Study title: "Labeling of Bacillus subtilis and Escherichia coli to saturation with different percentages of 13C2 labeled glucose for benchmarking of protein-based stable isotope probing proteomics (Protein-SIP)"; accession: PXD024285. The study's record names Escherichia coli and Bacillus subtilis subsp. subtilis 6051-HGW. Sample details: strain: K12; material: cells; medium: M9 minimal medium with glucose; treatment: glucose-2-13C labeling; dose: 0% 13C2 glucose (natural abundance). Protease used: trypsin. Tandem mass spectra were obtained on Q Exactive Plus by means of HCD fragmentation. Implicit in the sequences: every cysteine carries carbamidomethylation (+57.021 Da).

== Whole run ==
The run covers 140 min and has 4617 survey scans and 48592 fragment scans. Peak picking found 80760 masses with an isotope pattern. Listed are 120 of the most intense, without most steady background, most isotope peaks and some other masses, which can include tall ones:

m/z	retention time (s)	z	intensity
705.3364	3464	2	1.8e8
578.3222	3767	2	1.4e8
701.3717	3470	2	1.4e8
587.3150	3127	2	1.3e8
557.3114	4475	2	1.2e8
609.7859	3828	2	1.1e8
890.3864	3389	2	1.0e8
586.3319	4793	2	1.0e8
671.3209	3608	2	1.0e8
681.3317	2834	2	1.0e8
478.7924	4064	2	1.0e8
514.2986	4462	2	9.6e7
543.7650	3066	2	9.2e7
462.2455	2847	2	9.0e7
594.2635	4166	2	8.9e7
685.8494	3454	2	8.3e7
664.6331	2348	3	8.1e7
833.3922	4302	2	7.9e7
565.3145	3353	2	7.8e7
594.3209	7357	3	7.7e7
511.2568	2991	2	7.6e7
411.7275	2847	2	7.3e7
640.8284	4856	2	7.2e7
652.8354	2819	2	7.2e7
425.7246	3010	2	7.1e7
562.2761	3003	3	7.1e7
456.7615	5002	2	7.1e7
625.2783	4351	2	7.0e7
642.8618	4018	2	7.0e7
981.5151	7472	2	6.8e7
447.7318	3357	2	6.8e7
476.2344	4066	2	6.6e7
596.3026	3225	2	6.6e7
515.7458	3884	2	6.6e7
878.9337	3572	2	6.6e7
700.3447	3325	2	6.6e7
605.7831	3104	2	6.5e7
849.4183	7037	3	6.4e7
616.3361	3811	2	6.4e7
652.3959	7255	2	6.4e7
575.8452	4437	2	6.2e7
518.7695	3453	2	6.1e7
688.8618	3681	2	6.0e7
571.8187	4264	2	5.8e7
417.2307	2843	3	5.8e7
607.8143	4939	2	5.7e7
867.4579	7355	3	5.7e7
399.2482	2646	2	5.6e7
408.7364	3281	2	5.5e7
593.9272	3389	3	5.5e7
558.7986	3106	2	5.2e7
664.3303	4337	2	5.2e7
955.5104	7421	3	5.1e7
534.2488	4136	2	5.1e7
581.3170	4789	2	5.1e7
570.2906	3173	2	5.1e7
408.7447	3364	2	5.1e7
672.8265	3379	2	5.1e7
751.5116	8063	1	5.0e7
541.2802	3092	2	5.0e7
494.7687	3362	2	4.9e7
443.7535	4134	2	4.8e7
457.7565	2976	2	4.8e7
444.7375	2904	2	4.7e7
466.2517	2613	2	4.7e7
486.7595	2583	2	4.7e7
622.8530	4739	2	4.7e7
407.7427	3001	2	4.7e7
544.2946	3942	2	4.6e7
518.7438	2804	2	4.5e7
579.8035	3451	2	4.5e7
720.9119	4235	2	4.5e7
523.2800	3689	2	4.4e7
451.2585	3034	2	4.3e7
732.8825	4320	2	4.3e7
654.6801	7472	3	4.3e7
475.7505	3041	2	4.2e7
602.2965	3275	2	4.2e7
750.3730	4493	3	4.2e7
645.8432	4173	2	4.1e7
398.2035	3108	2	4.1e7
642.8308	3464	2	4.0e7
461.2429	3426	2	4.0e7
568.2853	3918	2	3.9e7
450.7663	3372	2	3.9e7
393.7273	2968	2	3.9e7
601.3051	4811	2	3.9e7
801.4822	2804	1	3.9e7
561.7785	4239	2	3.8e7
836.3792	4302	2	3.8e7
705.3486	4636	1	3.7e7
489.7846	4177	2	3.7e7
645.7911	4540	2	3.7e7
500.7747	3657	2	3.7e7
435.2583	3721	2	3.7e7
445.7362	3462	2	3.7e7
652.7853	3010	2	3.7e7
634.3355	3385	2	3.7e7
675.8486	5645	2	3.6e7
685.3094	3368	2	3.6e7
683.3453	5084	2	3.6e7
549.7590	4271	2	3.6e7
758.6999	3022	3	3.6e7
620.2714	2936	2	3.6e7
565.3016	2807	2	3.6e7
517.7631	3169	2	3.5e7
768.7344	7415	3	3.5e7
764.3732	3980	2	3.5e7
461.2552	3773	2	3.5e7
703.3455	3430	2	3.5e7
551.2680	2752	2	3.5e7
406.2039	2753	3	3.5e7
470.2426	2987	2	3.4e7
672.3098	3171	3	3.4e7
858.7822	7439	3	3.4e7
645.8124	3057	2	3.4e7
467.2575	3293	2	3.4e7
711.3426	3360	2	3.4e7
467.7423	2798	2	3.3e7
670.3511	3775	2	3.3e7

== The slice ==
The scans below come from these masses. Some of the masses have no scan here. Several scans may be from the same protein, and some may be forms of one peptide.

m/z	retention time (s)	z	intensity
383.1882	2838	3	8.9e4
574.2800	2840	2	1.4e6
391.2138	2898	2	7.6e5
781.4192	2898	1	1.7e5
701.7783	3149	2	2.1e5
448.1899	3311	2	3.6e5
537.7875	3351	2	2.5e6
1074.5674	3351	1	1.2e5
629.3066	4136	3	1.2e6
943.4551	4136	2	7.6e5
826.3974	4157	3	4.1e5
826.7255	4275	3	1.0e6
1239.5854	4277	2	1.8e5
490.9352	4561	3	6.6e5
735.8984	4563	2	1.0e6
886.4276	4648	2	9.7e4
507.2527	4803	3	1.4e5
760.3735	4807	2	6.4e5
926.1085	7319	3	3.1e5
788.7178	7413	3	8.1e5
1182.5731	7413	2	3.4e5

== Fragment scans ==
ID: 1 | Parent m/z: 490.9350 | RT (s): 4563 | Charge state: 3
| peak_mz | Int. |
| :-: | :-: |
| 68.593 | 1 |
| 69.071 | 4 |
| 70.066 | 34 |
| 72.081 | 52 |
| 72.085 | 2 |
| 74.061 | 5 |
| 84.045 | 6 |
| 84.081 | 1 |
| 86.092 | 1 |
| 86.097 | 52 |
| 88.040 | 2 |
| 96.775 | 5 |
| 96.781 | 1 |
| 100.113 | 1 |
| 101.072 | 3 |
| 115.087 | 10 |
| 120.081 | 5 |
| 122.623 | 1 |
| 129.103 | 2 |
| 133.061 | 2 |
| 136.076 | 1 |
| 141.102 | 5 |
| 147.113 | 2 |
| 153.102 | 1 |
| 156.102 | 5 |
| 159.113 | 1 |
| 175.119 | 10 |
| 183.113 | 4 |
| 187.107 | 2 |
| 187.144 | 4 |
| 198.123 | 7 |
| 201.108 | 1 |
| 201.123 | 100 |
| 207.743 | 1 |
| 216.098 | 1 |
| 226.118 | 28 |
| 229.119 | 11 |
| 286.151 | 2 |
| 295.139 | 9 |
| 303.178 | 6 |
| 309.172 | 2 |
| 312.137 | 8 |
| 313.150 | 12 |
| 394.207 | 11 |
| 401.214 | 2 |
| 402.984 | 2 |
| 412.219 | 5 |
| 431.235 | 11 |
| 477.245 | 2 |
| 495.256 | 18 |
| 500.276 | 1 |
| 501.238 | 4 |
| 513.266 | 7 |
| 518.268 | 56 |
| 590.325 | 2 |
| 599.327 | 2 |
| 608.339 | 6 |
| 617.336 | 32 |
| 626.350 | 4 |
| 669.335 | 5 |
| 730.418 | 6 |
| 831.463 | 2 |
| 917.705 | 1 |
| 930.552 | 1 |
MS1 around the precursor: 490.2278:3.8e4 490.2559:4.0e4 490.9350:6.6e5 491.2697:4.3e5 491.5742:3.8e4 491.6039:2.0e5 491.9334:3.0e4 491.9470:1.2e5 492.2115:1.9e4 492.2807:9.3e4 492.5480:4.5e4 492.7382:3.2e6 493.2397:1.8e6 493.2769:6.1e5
Suggested sequence: DIPQSVTIVSQQR
Certainty: almost certain
Fragment ions:
mz,ion
201.12,a2
518.27,y4
72.08,imm(V)
86.10,imm(L/I)
70.07,imm(P)
617.34,y5
226.12,int PQ
313.15,int PQS
431.24,y3
229.12,b2
175.12,y1
295.14,int PQS-H2O
198.12,int PQ-CO
513.27,int PQSVT
84.05,imm(Q-NH3)
730.42,y6
303.18,y2
412.22,int PQSV
74.06,imm(T)
626.35,int PQSVTI
501.24,y4-NH3
101.07,imm(Q)
309.17,y5++
831.46,y7
88.04,a1
286.15,y2-NH3
599.33,y5-H2O
187.11,int SV
216.10,int QS
500.28,y9-H2O++
159.11,int SV-CO

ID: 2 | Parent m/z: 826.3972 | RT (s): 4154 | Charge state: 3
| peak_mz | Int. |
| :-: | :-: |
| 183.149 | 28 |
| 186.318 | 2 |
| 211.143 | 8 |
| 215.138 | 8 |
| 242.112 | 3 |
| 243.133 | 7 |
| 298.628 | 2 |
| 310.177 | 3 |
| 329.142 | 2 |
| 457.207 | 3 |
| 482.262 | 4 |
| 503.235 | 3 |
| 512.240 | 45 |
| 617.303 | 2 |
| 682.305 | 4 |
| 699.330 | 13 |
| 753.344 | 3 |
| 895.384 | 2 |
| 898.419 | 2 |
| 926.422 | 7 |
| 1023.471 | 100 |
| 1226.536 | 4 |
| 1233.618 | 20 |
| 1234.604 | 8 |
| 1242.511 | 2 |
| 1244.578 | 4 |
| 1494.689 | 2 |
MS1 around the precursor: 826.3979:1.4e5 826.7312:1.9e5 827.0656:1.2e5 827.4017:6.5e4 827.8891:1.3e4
Suggested sequence: IEQDNVAQSTGTPIPGSNGETAYK
Certainty: highly likely
Fragment ions:
mz,ion
1023.47,y10
512.24,y10++
183.15,int PI-CO
1233.62,y12
699.33,b6
215.14,a2
211.14,int PI
926.42,y9
243.13,b2
482.26,y4
1244.58,b12
682.31,b6-NH3
503.24,y10-H2O++
457.21,int QDNV
242.11,int PGS
753.34,b7-NH3
310.18,y2
617.30,y12++
898.42,b8

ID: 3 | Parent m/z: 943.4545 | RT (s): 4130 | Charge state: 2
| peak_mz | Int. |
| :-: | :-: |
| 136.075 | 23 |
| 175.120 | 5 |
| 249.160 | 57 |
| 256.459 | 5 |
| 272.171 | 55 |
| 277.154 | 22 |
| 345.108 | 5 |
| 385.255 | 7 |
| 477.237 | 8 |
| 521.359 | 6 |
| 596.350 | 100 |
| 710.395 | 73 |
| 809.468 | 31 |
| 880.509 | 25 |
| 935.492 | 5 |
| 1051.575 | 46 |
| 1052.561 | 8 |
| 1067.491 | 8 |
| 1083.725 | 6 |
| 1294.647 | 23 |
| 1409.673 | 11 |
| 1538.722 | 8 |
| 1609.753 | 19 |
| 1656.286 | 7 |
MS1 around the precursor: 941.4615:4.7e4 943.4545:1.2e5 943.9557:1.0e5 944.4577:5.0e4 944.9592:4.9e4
Suggested sequence: YIAEDNEGNAVNPNLPR
Certainty: almost certain
Fragment ions:
mz,ion
596.35,y5
710.40,y6
249.16,a2
272.17,y2
1051.58,y10
809.47,y7
880.51,y8
136.08,imm(Y)
1294.65,y12
277.15,b2
1609.75,y15
1409.67,y13
477.24,b4
1538.72,y14
385.26,y3
175.12,y1

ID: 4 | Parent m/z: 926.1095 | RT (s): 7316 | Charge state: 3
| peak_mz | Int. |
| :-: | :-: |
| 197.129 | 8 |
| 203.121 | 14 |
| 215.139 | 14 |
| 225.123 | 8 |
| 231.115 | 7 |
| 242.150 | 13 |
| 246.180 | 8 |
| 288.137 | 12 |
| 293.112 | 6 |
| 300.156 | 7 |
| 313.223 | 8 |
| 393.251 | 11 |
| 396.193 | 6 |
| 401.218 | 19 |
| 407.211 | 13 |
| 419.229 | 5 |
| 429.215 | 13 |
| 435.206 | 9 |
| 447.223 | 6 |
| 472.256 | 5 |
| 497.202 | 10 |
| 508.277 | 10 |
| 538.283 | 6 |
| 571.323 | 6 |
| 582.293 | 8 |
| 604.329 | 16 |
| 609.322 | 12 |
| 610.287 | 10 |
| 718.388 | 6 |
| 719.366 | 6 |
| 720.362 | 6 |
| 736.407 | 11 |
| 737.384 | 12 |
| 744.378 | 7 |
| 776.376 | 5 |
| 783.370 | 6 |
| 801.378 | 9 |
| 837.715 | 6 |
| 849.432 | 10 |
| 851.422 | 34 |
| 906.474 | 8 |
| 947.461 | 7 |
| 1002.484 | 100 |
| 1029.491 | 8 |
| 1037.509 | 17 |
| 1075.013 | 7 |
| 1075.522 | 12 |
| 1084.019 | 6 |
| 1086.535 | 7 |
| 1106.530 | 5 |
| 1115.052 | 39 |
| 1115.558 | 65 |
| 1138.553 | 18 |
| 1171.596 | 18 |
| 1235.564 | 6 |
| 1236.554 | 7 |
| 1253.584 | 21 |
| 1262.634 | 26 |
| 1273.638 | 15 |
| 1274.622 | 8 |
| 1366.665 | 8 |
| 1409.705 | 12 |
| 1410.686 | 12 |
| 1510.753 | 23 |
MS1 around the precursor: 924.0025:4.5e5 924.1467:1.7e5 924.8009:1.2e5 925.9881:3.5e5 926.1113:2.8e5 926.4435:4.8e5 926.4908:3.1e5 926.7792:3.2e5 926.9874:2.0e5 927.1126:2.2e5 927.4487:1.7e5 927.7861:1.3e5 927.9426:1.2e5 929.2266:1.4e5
Suggested sequence: EIGFYPVGTGPYELDTWNQTDFVK
Certainty: almost certain
Fragment ions:
mz,ion
851.42,y7
1253.58,y10
1138.55,y9
1037.51,y8
215.14,a2
429.22,b4-H2O
609.32,y5
1075.52,y19-NH3++
737.38,y6
393.25,y3
610.29,b5
508.28,y4
1366.67,y11
246.18,y2
582.29,a5
197.13,y3++
225.12,b2-H2O
300.16,b3
1075.01,y19-H2O++
1236.55,y10-NH3
447.22,b4
720.36,y6-NH3
1235.56,y10-H2O
1084.02,y19++
719.37,y6-H2O
419.23,a4
Likely co-fragmented peptide: ALGVTFFLPEGDAISASR, charge 2, m/z 925.99; its peaks: b3 242.15, b7 736.41, y10 1002.48, y12 1262.63, y13 1409.71, y14 1510.75

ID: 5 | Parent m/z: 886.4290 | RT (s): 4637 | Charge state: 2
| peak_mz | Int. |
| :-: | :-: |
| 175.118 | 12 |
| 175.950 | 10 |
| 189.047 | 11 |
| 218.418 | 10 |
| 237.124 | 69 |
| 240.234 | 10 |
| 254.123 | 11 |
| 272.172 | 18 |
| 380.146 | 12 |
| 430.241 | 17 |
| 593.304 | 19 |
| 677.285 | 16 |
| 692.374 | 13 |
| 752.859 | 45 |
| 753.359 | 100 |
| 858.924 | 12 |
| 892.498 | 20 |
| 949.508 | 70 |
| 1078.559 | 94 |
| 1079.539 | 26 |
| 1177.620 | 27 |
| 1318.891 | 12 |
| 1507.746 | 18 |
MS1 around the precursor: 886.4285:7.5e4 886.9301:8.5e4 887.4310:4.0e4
Suggested sequence: TYDTNVEGSIVYGTPR
Certainty: almost certain
Fragment ions:
mz,ion
1078.56,y10
949.51,y9
237.12,a2
1177.62,y11
892.50,y8
593.30,y5
272.17,y2
1507.75,y14
430.24,y4
677.29,b6-NH3
692.37,y6
380.15,b3
175.12,y1

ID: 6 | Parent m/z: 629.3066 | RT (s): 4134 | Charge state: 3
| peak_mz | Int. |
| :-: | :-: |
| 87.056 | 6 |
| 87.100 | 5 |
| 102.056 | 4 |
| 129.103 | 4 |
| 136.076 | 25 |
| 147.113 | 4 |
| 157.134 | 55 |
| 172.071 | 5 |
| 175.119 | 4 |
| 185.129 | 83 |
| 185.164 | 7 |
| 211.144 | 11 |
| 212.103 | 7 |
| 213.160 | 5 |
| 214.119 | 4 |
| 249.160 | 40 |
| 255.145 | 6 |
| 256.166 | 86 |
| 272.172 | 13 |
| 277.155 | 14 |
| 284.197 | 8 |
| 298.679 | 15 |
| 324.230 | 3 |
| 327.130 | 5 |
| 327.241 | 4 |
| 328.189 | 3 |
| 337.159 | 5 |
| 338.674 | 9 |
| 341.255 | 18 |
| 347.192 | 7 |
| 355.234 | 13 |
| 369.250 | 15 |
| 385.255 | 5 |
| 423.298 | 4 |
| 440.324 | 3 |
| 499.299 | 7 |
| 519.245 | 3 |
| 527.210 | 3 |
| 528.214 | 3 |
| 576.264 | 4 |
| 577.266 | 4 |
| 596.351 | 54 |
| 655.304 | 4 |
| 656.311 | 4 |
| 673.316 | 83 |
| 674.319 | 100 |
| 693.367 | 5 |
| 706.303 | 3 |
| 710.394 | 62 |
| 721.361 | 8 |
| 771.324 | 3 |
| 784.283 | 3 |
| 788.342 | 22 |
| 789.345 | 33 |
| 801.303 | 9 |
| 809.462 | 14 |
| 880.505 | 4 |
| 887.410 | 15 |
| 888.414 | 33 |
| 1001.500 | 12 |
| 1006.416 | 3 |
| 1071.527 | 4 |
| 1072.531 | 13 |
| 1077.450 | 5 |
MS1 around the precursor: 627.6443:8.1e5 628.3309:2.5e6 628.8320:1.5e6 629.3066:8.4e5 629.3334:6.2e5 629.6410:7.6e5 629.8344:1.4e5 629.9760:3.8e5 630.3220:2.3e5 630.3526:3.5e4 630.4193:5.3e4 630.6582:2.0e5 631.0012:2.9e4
Same neutral mass as scan 3, in a different charge state and at about the same time. Recurring here: scan 3's b2, y1, y2, y3, y5, y6, y7 and y8.
Suggested sequence: YIAEDNEGNAVNPNLPR
Certainty: almost certain
Fragment ions:
mz,ion
710.39,y6
596.35,y5
249.16,a2
136.08,imm(Y)
298.68,y5++
809.46,y7
277.16,b2
272.17,y2
347.19,y6-NH3++
499.30,y4
87.06,imm(N)
255.15,y2-NH3
385.26,y3
1077.45,b10
693.37,y6-NH3
175.12,y1
102.06,imm(E)
880.51,y8
706.30,b6
1006.42,b9
Likely co-fragmented peptide: LAALVDPGGDAEK, charge 2, m/z 628.33; its peaks: y1 147.11, b2 185.13, b3 256.17, b4 369.25, y5 519.25, y6 576.26, y7 673.32, y8 788.34, y9 887.41, y11 1071.53

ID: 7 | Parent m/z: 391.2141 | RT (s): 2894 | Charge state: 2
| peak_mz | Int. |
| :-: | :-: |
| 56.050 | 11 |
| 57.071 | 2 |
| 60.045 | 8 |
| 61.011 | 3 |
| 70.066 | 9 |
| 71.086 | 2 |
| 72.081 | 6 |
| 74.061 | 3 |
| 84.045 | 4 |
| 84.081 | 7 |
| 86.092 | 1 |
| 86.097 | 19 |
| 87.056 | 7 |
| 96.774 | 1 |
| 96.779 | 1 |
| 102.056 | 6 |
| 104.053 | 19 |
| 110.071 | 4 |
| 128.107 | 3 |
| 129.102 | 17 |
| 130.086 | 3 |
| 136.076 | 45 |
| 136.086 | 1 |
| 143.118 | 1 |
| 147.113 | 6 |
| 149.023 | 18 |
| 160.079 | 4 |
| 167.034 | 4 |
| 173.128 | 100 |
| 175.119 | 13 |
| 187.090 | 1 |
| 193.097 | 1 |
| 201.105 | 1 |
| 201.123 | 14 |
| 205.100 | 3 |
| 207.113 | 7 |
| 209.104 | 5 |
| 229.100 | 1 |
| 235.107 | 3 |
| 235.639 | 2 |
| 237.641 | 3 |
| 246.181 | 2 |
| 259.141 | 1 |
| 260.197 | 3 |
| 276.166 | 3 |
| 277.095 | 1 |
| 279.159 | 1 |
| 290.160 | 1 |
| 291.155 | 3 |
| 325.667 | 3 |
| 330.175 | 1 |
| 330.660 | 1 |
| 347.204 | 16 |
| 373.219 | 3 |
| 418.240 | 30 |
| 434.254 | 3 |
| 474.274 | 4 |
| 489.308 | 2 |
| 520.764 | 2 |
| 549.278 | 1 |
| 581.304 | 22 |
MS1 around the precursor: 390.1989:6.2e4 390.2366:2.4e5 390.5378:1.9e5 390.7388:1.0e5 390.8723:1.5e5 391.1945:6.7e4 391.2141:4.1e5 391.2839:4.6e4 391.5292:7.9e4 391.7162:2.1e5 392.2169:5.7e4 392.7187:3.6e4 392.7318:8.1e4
Suggested sequence: SLYAATR
Certainty: almost certain
Fragment ions:
mz,ion
173.13,a2
136.08,imm(Y)
418.24,y4
581.30,y5
86.10,imm(L/I)
347.20,y3
201.12,b2
175.12,y1
60.05,a1
207.11,int YA-CO
235.11,int YA
74.06,imm(T)
276.17,y2
291.16,y5++
259.14,y2-NH3
330.18,y3-NH3

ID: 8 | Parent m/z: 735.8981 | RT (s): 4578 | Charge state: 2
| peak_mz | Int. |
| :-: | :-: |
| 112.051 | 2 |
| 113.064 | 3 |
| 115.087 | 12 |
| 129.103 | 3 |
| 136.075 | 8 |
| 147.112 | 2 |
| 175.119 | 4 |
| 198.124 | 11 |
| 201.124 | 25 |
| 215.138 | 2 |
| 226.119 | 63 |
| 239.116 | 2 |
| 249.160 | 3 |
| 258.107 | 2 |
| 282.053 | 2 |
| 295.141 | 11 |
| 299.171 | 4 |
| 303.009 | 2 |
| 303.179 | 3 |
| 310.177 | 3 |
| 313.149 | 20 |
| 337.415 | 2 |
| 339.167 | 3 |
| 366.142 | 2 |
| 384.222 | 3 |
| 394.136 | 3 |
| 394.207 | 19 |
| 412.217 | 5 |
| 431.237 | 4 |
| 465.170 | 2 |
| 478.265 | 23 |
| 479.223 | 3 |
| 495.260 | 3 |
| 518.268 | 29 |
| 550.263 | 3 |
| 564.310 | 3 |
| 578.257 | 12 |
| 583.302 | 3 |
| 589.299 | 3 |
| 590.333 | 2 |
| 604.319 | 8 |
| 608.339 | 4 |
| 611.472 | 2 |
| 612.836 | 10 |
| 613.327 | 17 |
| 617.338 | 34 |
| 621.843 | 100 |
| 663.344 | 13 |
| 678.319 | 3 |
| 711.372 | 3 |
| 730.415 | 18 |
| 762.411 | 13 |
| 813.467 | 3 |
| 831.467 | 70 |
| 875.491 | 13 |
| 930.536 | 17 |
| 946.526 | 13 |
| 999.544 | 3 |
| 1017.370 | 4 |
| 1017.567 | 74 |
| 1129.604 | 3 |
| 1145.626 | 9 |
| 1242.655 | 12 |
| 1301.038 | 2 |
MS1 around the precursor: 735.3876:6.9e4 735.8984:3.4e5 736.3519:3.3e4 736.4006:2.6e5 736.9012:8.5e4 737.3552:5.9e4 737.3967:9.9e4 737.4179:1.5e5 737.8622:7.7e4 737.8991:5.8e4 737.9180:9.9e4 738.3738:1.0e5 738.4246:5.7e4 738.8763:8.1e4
Same neutral mass as scan 1, in a different charge state and at about the same time. Recurring here: scan 1's y1, y2, y3, y4, y5, y6 and y7.
Suggested sequence: DIPQSVTIVSQQR
Certainty: almost certain
Fragment ions:
mz,ion
621.84,y11++
1017.57,y9
831.47,y7
226.12,int PQ
617.34,y5
518.27,y4
201.12,a2
313.15,int PQS
730.42,y6
613.33,y11-NH3++
930.54,y8
295.14,int PQS-H2O
198.12,int PQ-CO
612.84,y11-H2O++
1145.63,y10
412.22,int PQSV
175.12,y1
431.24,y3
564.31,y10-H2O++
303.18,y2
215.14,int TI

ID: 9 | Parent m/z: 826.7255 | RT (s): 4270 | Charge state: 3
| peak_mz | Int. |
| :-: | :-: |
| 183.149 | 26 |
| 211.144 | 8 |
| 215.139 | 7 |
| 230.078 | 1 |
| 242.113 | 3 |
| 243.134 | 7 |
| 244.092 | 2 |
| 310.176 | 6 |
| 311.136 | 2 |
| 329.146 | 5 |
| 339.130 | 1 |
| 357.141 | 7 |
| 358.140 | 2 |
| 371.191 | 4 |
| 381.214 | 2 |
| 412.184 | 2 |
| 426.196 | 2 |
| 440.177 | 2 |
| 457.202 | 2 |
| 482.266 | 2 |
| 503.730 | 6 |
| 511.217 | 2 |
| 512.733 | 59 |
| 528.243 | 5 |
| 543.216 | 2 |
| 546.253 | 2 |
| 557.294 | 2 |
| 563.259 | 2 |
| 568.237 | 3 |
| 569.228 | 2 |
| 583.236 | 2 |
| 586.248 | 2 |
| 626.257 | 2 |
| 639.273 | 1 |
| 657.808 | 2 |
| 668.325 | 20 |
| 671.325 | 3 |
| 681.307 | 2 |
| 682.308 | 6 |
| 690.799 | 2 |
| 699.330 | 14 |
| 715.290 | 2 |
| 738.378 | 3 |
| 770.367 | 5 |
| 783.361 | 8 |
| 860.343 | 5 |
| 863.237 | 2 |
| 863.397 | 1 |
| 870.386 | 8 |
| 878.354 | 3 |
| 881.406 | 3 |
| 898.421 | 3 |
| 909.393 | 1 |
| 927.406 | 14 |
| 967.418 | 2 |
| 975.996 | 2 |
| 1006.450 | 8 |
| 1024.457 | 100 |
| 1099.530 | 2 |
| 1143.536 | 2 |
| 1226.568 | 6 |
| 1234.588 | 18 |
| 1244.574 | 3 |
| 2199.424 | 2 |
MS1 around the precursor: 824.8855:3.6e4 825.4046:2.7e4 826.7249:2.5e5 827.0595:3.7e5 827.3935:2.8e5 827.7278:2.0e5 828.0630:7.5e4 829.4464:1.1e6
Compared with scan 2, the neutral mass is about 0.98 Da heavier. The peaks in common include scan 2's b2, b6, b8, b12, y2 and y4. Shifted by that mass, divided by the ion's charge: that scan's y9 to 927.41, y10 to 1024.46, y10++ to 512.73, y12 to 1234.59.
Suggested sequence: IEQDNVAQSTGTPIPGSN[+0.9840]GETAYK
Certainty: almost certain
Fragment ions:
mz,ion
1024.46,y10
512.73,y10++
183.15,int PI-CO
668.33,y6
1234.59,y12
927.41,y9
699.33,b6
870.39,y8
211.14,int PI
1006.45,y10-H2O
357.14,int PGSN[+0.9840]
243.13,b2
215.14,a2
310.18,y2
682.31,b6-NH3
503.73,y10-H2O++
1226.57,b12-H2O
329.15,int DNV
770.37,b7
371.19,b3
898.42,b8
1244.57,b12
881.41,b8-NH3
242.11,int PGS
482.27,y4
583.24,b5-NH3
457.20,int QDNV
381.21,y3
1143.54,b11
244.09,int QD
909.39,y9-H2O
230.08,int DN

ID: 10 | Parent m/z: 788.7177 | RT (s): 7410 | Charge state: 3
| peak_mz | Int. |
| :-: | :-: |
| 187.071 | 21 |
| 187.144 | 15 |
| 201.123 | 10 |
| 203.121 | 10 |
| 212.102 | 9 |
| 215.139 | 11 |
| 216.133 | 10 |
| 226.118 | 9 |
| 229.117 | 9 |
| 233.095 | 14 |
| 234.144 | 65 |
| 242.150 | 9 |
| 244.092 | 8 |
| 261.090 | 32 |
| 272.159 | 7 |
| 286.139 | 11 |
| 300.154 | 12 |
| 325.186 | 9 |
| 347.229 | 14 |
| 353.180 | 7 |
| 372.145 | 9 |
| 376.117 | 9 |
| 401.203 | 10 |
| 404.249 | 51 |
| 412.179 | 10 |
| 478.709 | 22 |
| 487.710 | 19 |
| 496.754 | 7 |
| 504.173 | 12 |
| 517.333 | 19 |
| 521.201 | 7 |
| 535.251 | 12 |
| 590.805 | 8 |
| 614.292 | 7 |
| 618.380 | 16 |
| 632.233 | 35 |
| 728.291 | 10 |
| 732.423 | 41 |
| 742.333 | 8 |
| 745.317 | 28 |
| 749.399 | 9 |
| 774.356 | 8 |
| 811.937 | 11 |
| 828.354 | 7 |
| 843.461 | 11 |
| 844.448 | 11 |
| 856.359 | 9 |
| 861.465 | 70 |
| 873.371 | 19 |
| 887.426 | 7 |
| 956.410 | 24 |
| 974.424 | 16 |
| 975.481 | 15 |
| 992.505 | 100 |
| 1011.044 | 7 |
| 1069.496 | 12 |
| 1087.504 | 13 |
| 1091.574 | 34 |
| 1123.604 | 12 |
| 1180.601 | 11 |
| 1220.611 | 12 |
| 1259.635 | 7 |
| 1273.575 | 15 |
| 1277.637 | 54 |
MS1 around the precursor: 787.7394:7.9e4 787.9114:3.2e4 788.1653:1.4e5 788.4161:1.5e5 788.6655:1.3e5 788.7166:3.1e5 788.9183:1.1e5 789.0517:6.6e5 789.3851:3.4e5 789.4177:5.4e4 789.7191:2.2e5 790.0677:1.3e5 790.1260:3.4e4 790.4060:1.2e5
Suggested sequence: MEDQQLQTLGEVMENTLGISK
Certainty: almost certain
Fragment ions:
mz,ion
992.51,y9
861.47,y8
234.14,y2
1277.64,y12
404.25,y4
732.42,y7
632.23,b5
1091.57,y10
261.09,b2
745.32,b6
956.41,b8-H2O
187.07,int GE
873.37,b7
517.33,y5
974.42,b8
618.38,y6
975.48,y9-NH3
1273.58,b11
187.14,int TL-CO
233.10,a2
347.23,y3
1087.50,b9
504.17,b4
300.15,int LGE
1069.50,b9-H2O
1220.61,y11
843.46,y8-H2O
286.14,int GEV
215.14,int TL
728.29,b6-NH3
201.12,int IS
216.13,y2-H2O
401.20,int TLGE
376.12,b3
242.15,int QL
229.12,int EV
244.09,int DQ
272.16,int TLG
496.75,y9++
1259.64,y12-H2O

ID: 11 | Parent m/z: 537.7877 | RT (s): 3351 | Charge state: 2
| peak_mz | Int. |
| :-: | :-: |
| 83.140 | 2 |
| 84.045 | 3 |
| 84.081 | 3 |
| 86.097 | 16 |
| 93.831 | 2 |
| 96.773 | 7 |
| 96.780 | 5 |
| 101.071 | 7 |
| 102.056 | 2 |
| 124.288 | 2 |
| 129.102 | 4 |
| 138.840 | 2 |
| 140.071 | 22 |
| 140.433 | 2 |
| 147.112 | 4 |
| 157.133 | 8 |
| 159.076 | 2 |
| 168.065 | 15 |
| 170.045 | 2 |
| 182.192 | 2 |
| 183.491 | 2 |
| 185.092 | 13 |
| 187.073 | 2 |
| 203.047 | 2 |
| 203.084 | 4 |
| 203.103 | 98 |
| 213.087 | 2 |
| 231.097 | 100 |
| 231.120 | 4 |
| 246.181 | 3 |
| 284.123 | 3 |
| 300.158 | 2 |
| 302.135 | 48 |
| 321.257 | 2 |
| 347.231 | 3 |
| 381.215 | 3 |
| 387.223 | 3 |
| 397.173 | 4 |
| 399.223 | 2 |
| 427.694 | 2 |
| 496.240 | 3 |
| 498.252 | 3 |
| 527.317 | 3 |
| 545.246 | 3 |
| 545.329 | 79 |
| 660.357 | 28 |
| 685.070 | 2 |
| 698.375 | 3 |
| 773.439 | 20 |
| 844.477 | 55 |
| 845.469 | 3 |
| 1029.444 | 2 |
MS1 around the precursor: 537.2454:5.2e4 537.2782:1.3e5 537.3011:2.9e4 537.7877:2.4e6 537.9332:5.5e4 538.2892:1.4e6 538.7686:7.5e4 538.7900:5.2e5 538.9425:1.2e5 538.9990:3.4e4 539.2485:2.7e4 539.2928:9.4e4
Suggested sequence: TEAIDPTTVK
Certainty: almost certain
Fragment ions:
mz,ion
231.10,b2
203.10,a2
545.33,y5
844.48,y8
302.14,b3
660.36,y6
773.44,y7
86.10,imm(L/I)
129.10,y1-H2O
147.11,y1
84.05,imm(E-H2O)
347.23,y3
387.22,y7++
84.08,imm(K-NH3)
527.32,y5-H2O
246.18,y2
284.12,b3-H2O
399.22,int PTTV
300.16,int AID
102.06,imm(E)
213.09,b2-H2O

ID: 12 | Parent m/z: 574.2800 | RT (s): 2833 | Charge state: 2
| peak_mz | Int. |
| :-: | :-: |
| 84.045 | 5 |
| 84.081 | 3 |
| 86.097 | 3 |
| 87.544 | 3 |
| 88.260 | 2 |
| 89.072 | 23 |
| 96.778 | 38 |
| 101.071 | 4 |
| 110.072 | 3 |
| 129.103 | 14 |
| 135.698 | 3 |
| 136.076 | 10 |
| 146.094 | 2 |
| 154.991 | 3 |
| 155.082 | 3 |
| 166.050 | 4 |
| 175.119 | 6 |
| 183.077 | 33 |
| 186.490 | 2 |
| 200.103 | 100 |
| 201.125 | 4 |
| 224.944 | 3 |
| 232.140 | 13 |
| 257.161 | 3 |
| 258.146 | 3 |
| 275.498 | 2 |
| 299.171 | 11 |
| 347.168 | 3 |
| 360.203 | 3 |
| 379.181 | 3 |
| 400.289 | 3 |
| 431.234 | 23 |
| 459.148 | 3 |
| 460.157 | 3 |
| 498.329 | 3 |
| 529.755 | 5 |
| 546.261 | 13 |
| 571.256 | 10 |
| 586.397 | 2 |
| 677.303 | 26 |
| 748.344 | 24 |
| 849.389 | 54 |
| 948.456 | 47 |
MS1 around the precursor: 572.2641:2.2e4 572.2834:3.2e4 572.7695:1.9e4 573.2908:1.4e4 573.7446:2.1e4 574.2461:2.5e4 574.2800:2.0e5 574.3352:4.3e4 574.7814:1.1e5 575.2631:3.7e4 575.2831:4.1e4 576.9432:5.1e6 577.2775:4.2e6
Suggested sequence: AQVTAMDAGQR
Certainty: almost certain
Fragment ions:
mz,ion
200.10,b2
849.39,y8
948.46,y9
183.08,b2-NH3
677.30,y6
748.34,y7
431.23,y4
546.26,y5
299.17,b3
175.12,y1
84.05,imm(Q-NH3)
529.76,y10-H2O++
201.13,int VT
101.07,imm(Q)
360.20,y3

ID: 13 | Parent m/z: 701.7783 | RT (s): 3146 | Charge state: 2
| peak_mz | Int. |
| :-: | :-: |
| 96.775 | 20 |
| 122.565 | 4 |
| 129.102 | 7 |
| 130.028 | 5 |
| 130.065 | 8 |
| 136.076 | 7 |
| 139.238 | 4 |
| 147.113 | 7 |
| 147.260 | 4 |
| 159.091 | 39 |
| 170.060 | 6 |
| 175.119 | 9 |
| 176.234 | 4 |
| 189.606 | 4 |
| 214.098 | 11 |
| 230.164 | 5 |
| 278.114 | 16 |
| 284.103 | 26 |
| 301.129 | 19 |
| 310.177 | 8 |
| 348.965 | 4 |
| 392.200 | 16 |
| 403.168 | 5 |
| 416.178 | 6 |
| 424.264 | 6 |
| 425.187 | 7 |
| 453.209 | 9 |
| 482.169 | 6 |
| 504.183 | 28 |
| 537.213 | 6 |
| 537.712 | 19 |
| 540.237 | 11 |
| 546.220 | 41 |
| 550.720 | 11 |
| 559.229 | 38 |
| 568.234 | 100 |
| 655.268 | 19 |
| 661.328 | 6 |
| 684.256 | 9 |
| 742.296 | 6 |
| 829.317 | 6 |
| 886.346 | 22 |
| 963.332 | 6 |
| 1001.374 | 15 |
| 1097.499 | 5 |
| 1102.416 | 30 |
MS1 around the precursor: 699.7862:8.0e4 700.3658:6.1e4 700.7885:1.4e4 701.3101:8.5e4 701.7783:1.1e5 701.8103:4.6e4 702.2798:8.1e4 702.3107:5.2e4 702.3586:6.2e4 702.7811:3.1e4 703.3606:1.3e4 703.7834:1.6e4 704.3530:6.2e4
Suggested sequence: WNTDGSSN[+0.9840]SYDR
Certainty: almost certain
Fragment ions:
mz,ion
159.09,imm(W)
1102.42,y10
284.10,b2-NH3
886.35,y8
655.27,y5
301.13,b2
1001.37,y9
540.24,y4
175.12,y1
453.21,y3
136.08,imm(Y)
742.30,y6
829.32,y7

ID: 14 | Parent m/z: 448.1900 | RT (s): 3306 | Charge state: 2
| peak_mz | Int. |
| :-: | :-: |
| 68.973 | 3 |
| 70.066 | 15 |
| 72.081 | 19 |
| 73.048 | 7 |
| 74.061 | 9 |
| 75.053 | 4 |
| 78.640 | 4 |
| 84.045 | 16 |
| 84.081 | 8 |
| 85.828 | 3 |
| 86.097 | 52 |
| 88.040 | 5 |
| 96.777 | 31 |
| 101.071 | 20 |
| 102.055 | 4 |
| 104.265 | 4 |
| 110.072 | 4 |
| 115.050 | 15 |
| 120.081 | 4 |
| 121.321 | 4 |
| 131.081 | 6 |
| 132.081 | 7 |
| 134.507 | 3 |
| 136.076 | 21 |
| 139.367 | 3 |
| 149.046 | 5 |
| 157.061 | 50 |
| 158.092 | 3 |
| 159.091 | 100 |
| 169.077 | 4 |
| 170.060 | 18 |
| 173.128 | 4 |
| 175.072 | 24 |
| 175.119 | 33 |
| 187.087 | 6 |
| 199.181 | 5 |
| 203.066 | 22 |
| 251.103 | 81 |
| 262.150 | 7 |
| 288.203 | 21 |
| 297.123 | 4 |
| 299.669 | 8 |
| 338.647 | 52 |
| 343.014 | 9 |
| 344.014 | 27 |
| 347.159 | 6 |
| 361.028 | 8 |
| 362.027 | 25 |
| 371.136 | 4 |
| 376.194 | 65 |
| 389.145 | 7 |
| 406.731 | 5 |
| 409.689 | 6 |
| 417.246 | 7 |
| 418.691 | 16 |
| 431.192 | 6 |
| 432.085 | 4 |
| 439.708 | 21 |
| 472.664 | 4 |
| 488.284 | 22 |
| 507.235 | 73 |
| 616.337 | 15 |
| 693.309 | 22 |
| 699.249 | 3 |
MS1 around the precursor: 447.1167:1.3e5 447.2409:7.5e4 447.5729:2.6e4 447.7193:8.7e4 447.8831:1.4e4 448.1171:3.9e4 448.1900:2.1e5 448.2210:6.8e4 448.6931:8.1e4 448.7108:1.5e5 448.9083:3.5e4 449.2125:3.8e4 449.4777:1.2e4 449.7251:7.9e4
Suggested sequence: SDWMNSR
Certainty: almost certain
Fragment ions:
mz,ion
159.09,imm(W)
507.24,y4
376.19,y3
338.65,y5-NH3++
175.12,y1
175.07,a2
203.07,b2
693.31,y5
389.15,b3
262.15,y2
347.16,y5++
88.04,imm(D)
371.14,b3-H2O
158.09,y1-NH3

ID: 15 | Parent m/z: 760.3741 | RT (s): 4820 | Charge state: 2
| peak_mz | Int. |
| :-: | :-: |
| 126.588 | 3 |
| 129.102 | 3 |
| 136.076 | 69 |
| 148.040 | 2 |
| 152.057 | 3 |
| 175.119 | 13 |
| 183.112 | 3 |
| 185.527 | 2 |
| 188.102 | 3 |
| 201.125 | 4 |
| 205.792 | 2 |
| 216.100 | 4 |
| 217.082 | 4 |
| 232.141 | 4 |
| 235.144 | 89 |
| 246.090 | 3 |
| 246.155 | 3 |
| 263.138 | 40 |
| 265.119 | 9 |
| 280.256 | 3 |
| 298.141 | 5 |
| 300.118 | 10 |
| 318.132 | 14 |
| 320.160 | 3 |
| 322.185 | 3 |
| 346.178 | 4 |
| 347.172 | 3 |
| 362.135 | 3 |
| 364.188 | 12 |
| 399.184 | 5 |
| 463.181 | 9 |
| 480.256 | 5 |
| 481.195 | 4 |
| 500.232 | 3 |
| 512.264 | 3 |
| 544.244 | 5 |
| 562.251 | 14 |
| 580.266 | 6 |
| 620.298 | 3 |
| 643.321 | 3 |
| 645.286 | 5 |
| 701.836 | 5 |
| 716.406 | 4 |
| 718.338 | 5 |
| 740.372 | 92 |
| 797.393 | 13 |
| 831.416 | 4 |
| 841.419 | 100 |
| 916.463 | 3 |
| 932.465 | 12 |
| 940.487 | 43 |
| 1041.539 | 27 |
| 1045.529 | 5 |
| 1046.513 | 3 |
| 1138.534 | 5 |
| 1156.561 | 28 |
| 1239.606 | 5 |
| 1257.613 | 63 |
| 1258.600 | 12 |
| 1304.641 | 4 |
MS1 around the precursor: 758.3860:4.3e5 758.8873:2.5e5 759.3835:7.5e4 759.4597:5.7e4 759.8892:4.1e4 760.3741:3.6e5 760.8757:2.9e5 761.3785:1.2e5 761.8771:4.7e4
Suggested sequence: VYTDTVTPYGTFR
Certainty: almost certain
Fragment ions:
mz,ion
841.42,y7
740.37,y6
235.14,a2
136.08,imm(Y)
1257.61,y11
940.49,y8
263.14,b2
1156.56,y10
1041.54,y9
318.13,int TDT
562.25,b5-H2O
175.12,y1
364.19,b3
300.12,int TDT-H2O
265.12,int YT
580.27,b5
1239.61,y11-H2O
701.84,y12-H2O++
480.26,y4
201.13,int TV
217.08,int TD
346.18,b3-H2O
481.20,int YTDT
643.32,y5
183.11,int TV-H2O
512.26,y9-H2O++
620.30,y11-H2O++
322.19,y2

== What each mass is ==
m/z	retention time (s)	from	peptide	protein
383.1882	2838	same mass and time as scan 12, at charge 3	AQVTAMDAGQR	gsiB
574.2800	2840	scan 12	AQVTAMDAGQR	gsiB
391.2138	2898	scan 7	SLYAATR	fhuE
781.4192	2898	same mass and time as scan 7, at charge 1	SLYAATR	fhuE
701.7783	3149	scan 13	WNTDGSSN[+0.9840]SYDR	fhuE
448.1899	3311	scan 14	SDWMNSR	fhuE
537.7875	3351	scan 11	TEAIDPTTVK	gsiB
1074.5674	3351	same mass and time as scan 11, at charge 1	TEAIDPTTVK	gsiB
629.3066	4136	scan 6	YIAEDNEGNAVNPNLPR	fhuE
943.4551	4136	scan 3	YIAEDNEGNAVNPNLPR	fhuE
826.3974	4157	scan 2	IEQDNVAQSTGTPIPGSNGETAYK	fhuE
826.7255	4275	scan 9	IEQDNVAQSTGTPIPGSN[+0.9840]GETAYK	fhuE
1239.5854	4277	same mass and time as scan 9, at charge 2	IEQDNVAQSTGTPIPGSN[+0.9840]GETAYK	fhuE
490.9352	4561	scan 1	DIPQSVTIVSQQR	fhuE
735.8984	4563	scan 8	DIPQSVTIVSQQR	fhuE
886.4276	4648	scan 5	TYDTNVEGSIVYGTPR	fhuE
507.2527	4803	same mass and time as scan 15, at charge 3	VYTDTVTPYGTFR	fhuE
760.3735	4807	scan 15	VYTDTVTPYGTFR	fhuE
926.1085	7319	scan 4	EIGFYPVGTGPYELDTWNQTDFVK	gsiB
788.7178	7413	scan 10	MEDQQLQTLGEVMENTLGISK	fhuE
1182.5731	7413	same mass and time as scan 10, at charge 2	MEDQQLQTLGEVMENTLGISK	fhuE

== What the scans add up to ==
- Scans 1, 2, 3, 5, 6, 7, 8, 9, 10, 13, 14 and 15: 9 peptides of Hydroxamate siderophore receptor FhuE (fhuE, P16869). These scans cover residues 77-110, 281-292, 454-460, 543-549, 559-582, 613-629, 658-670 and 704-719 of its 729 residues.
- Scans 4, 11 and 12: 3 peptides of Glutathione-binding protein GsiB (gsiB, P75797). These scans cover residues 135-144, 177-200 and 378-388 of its 512 residues.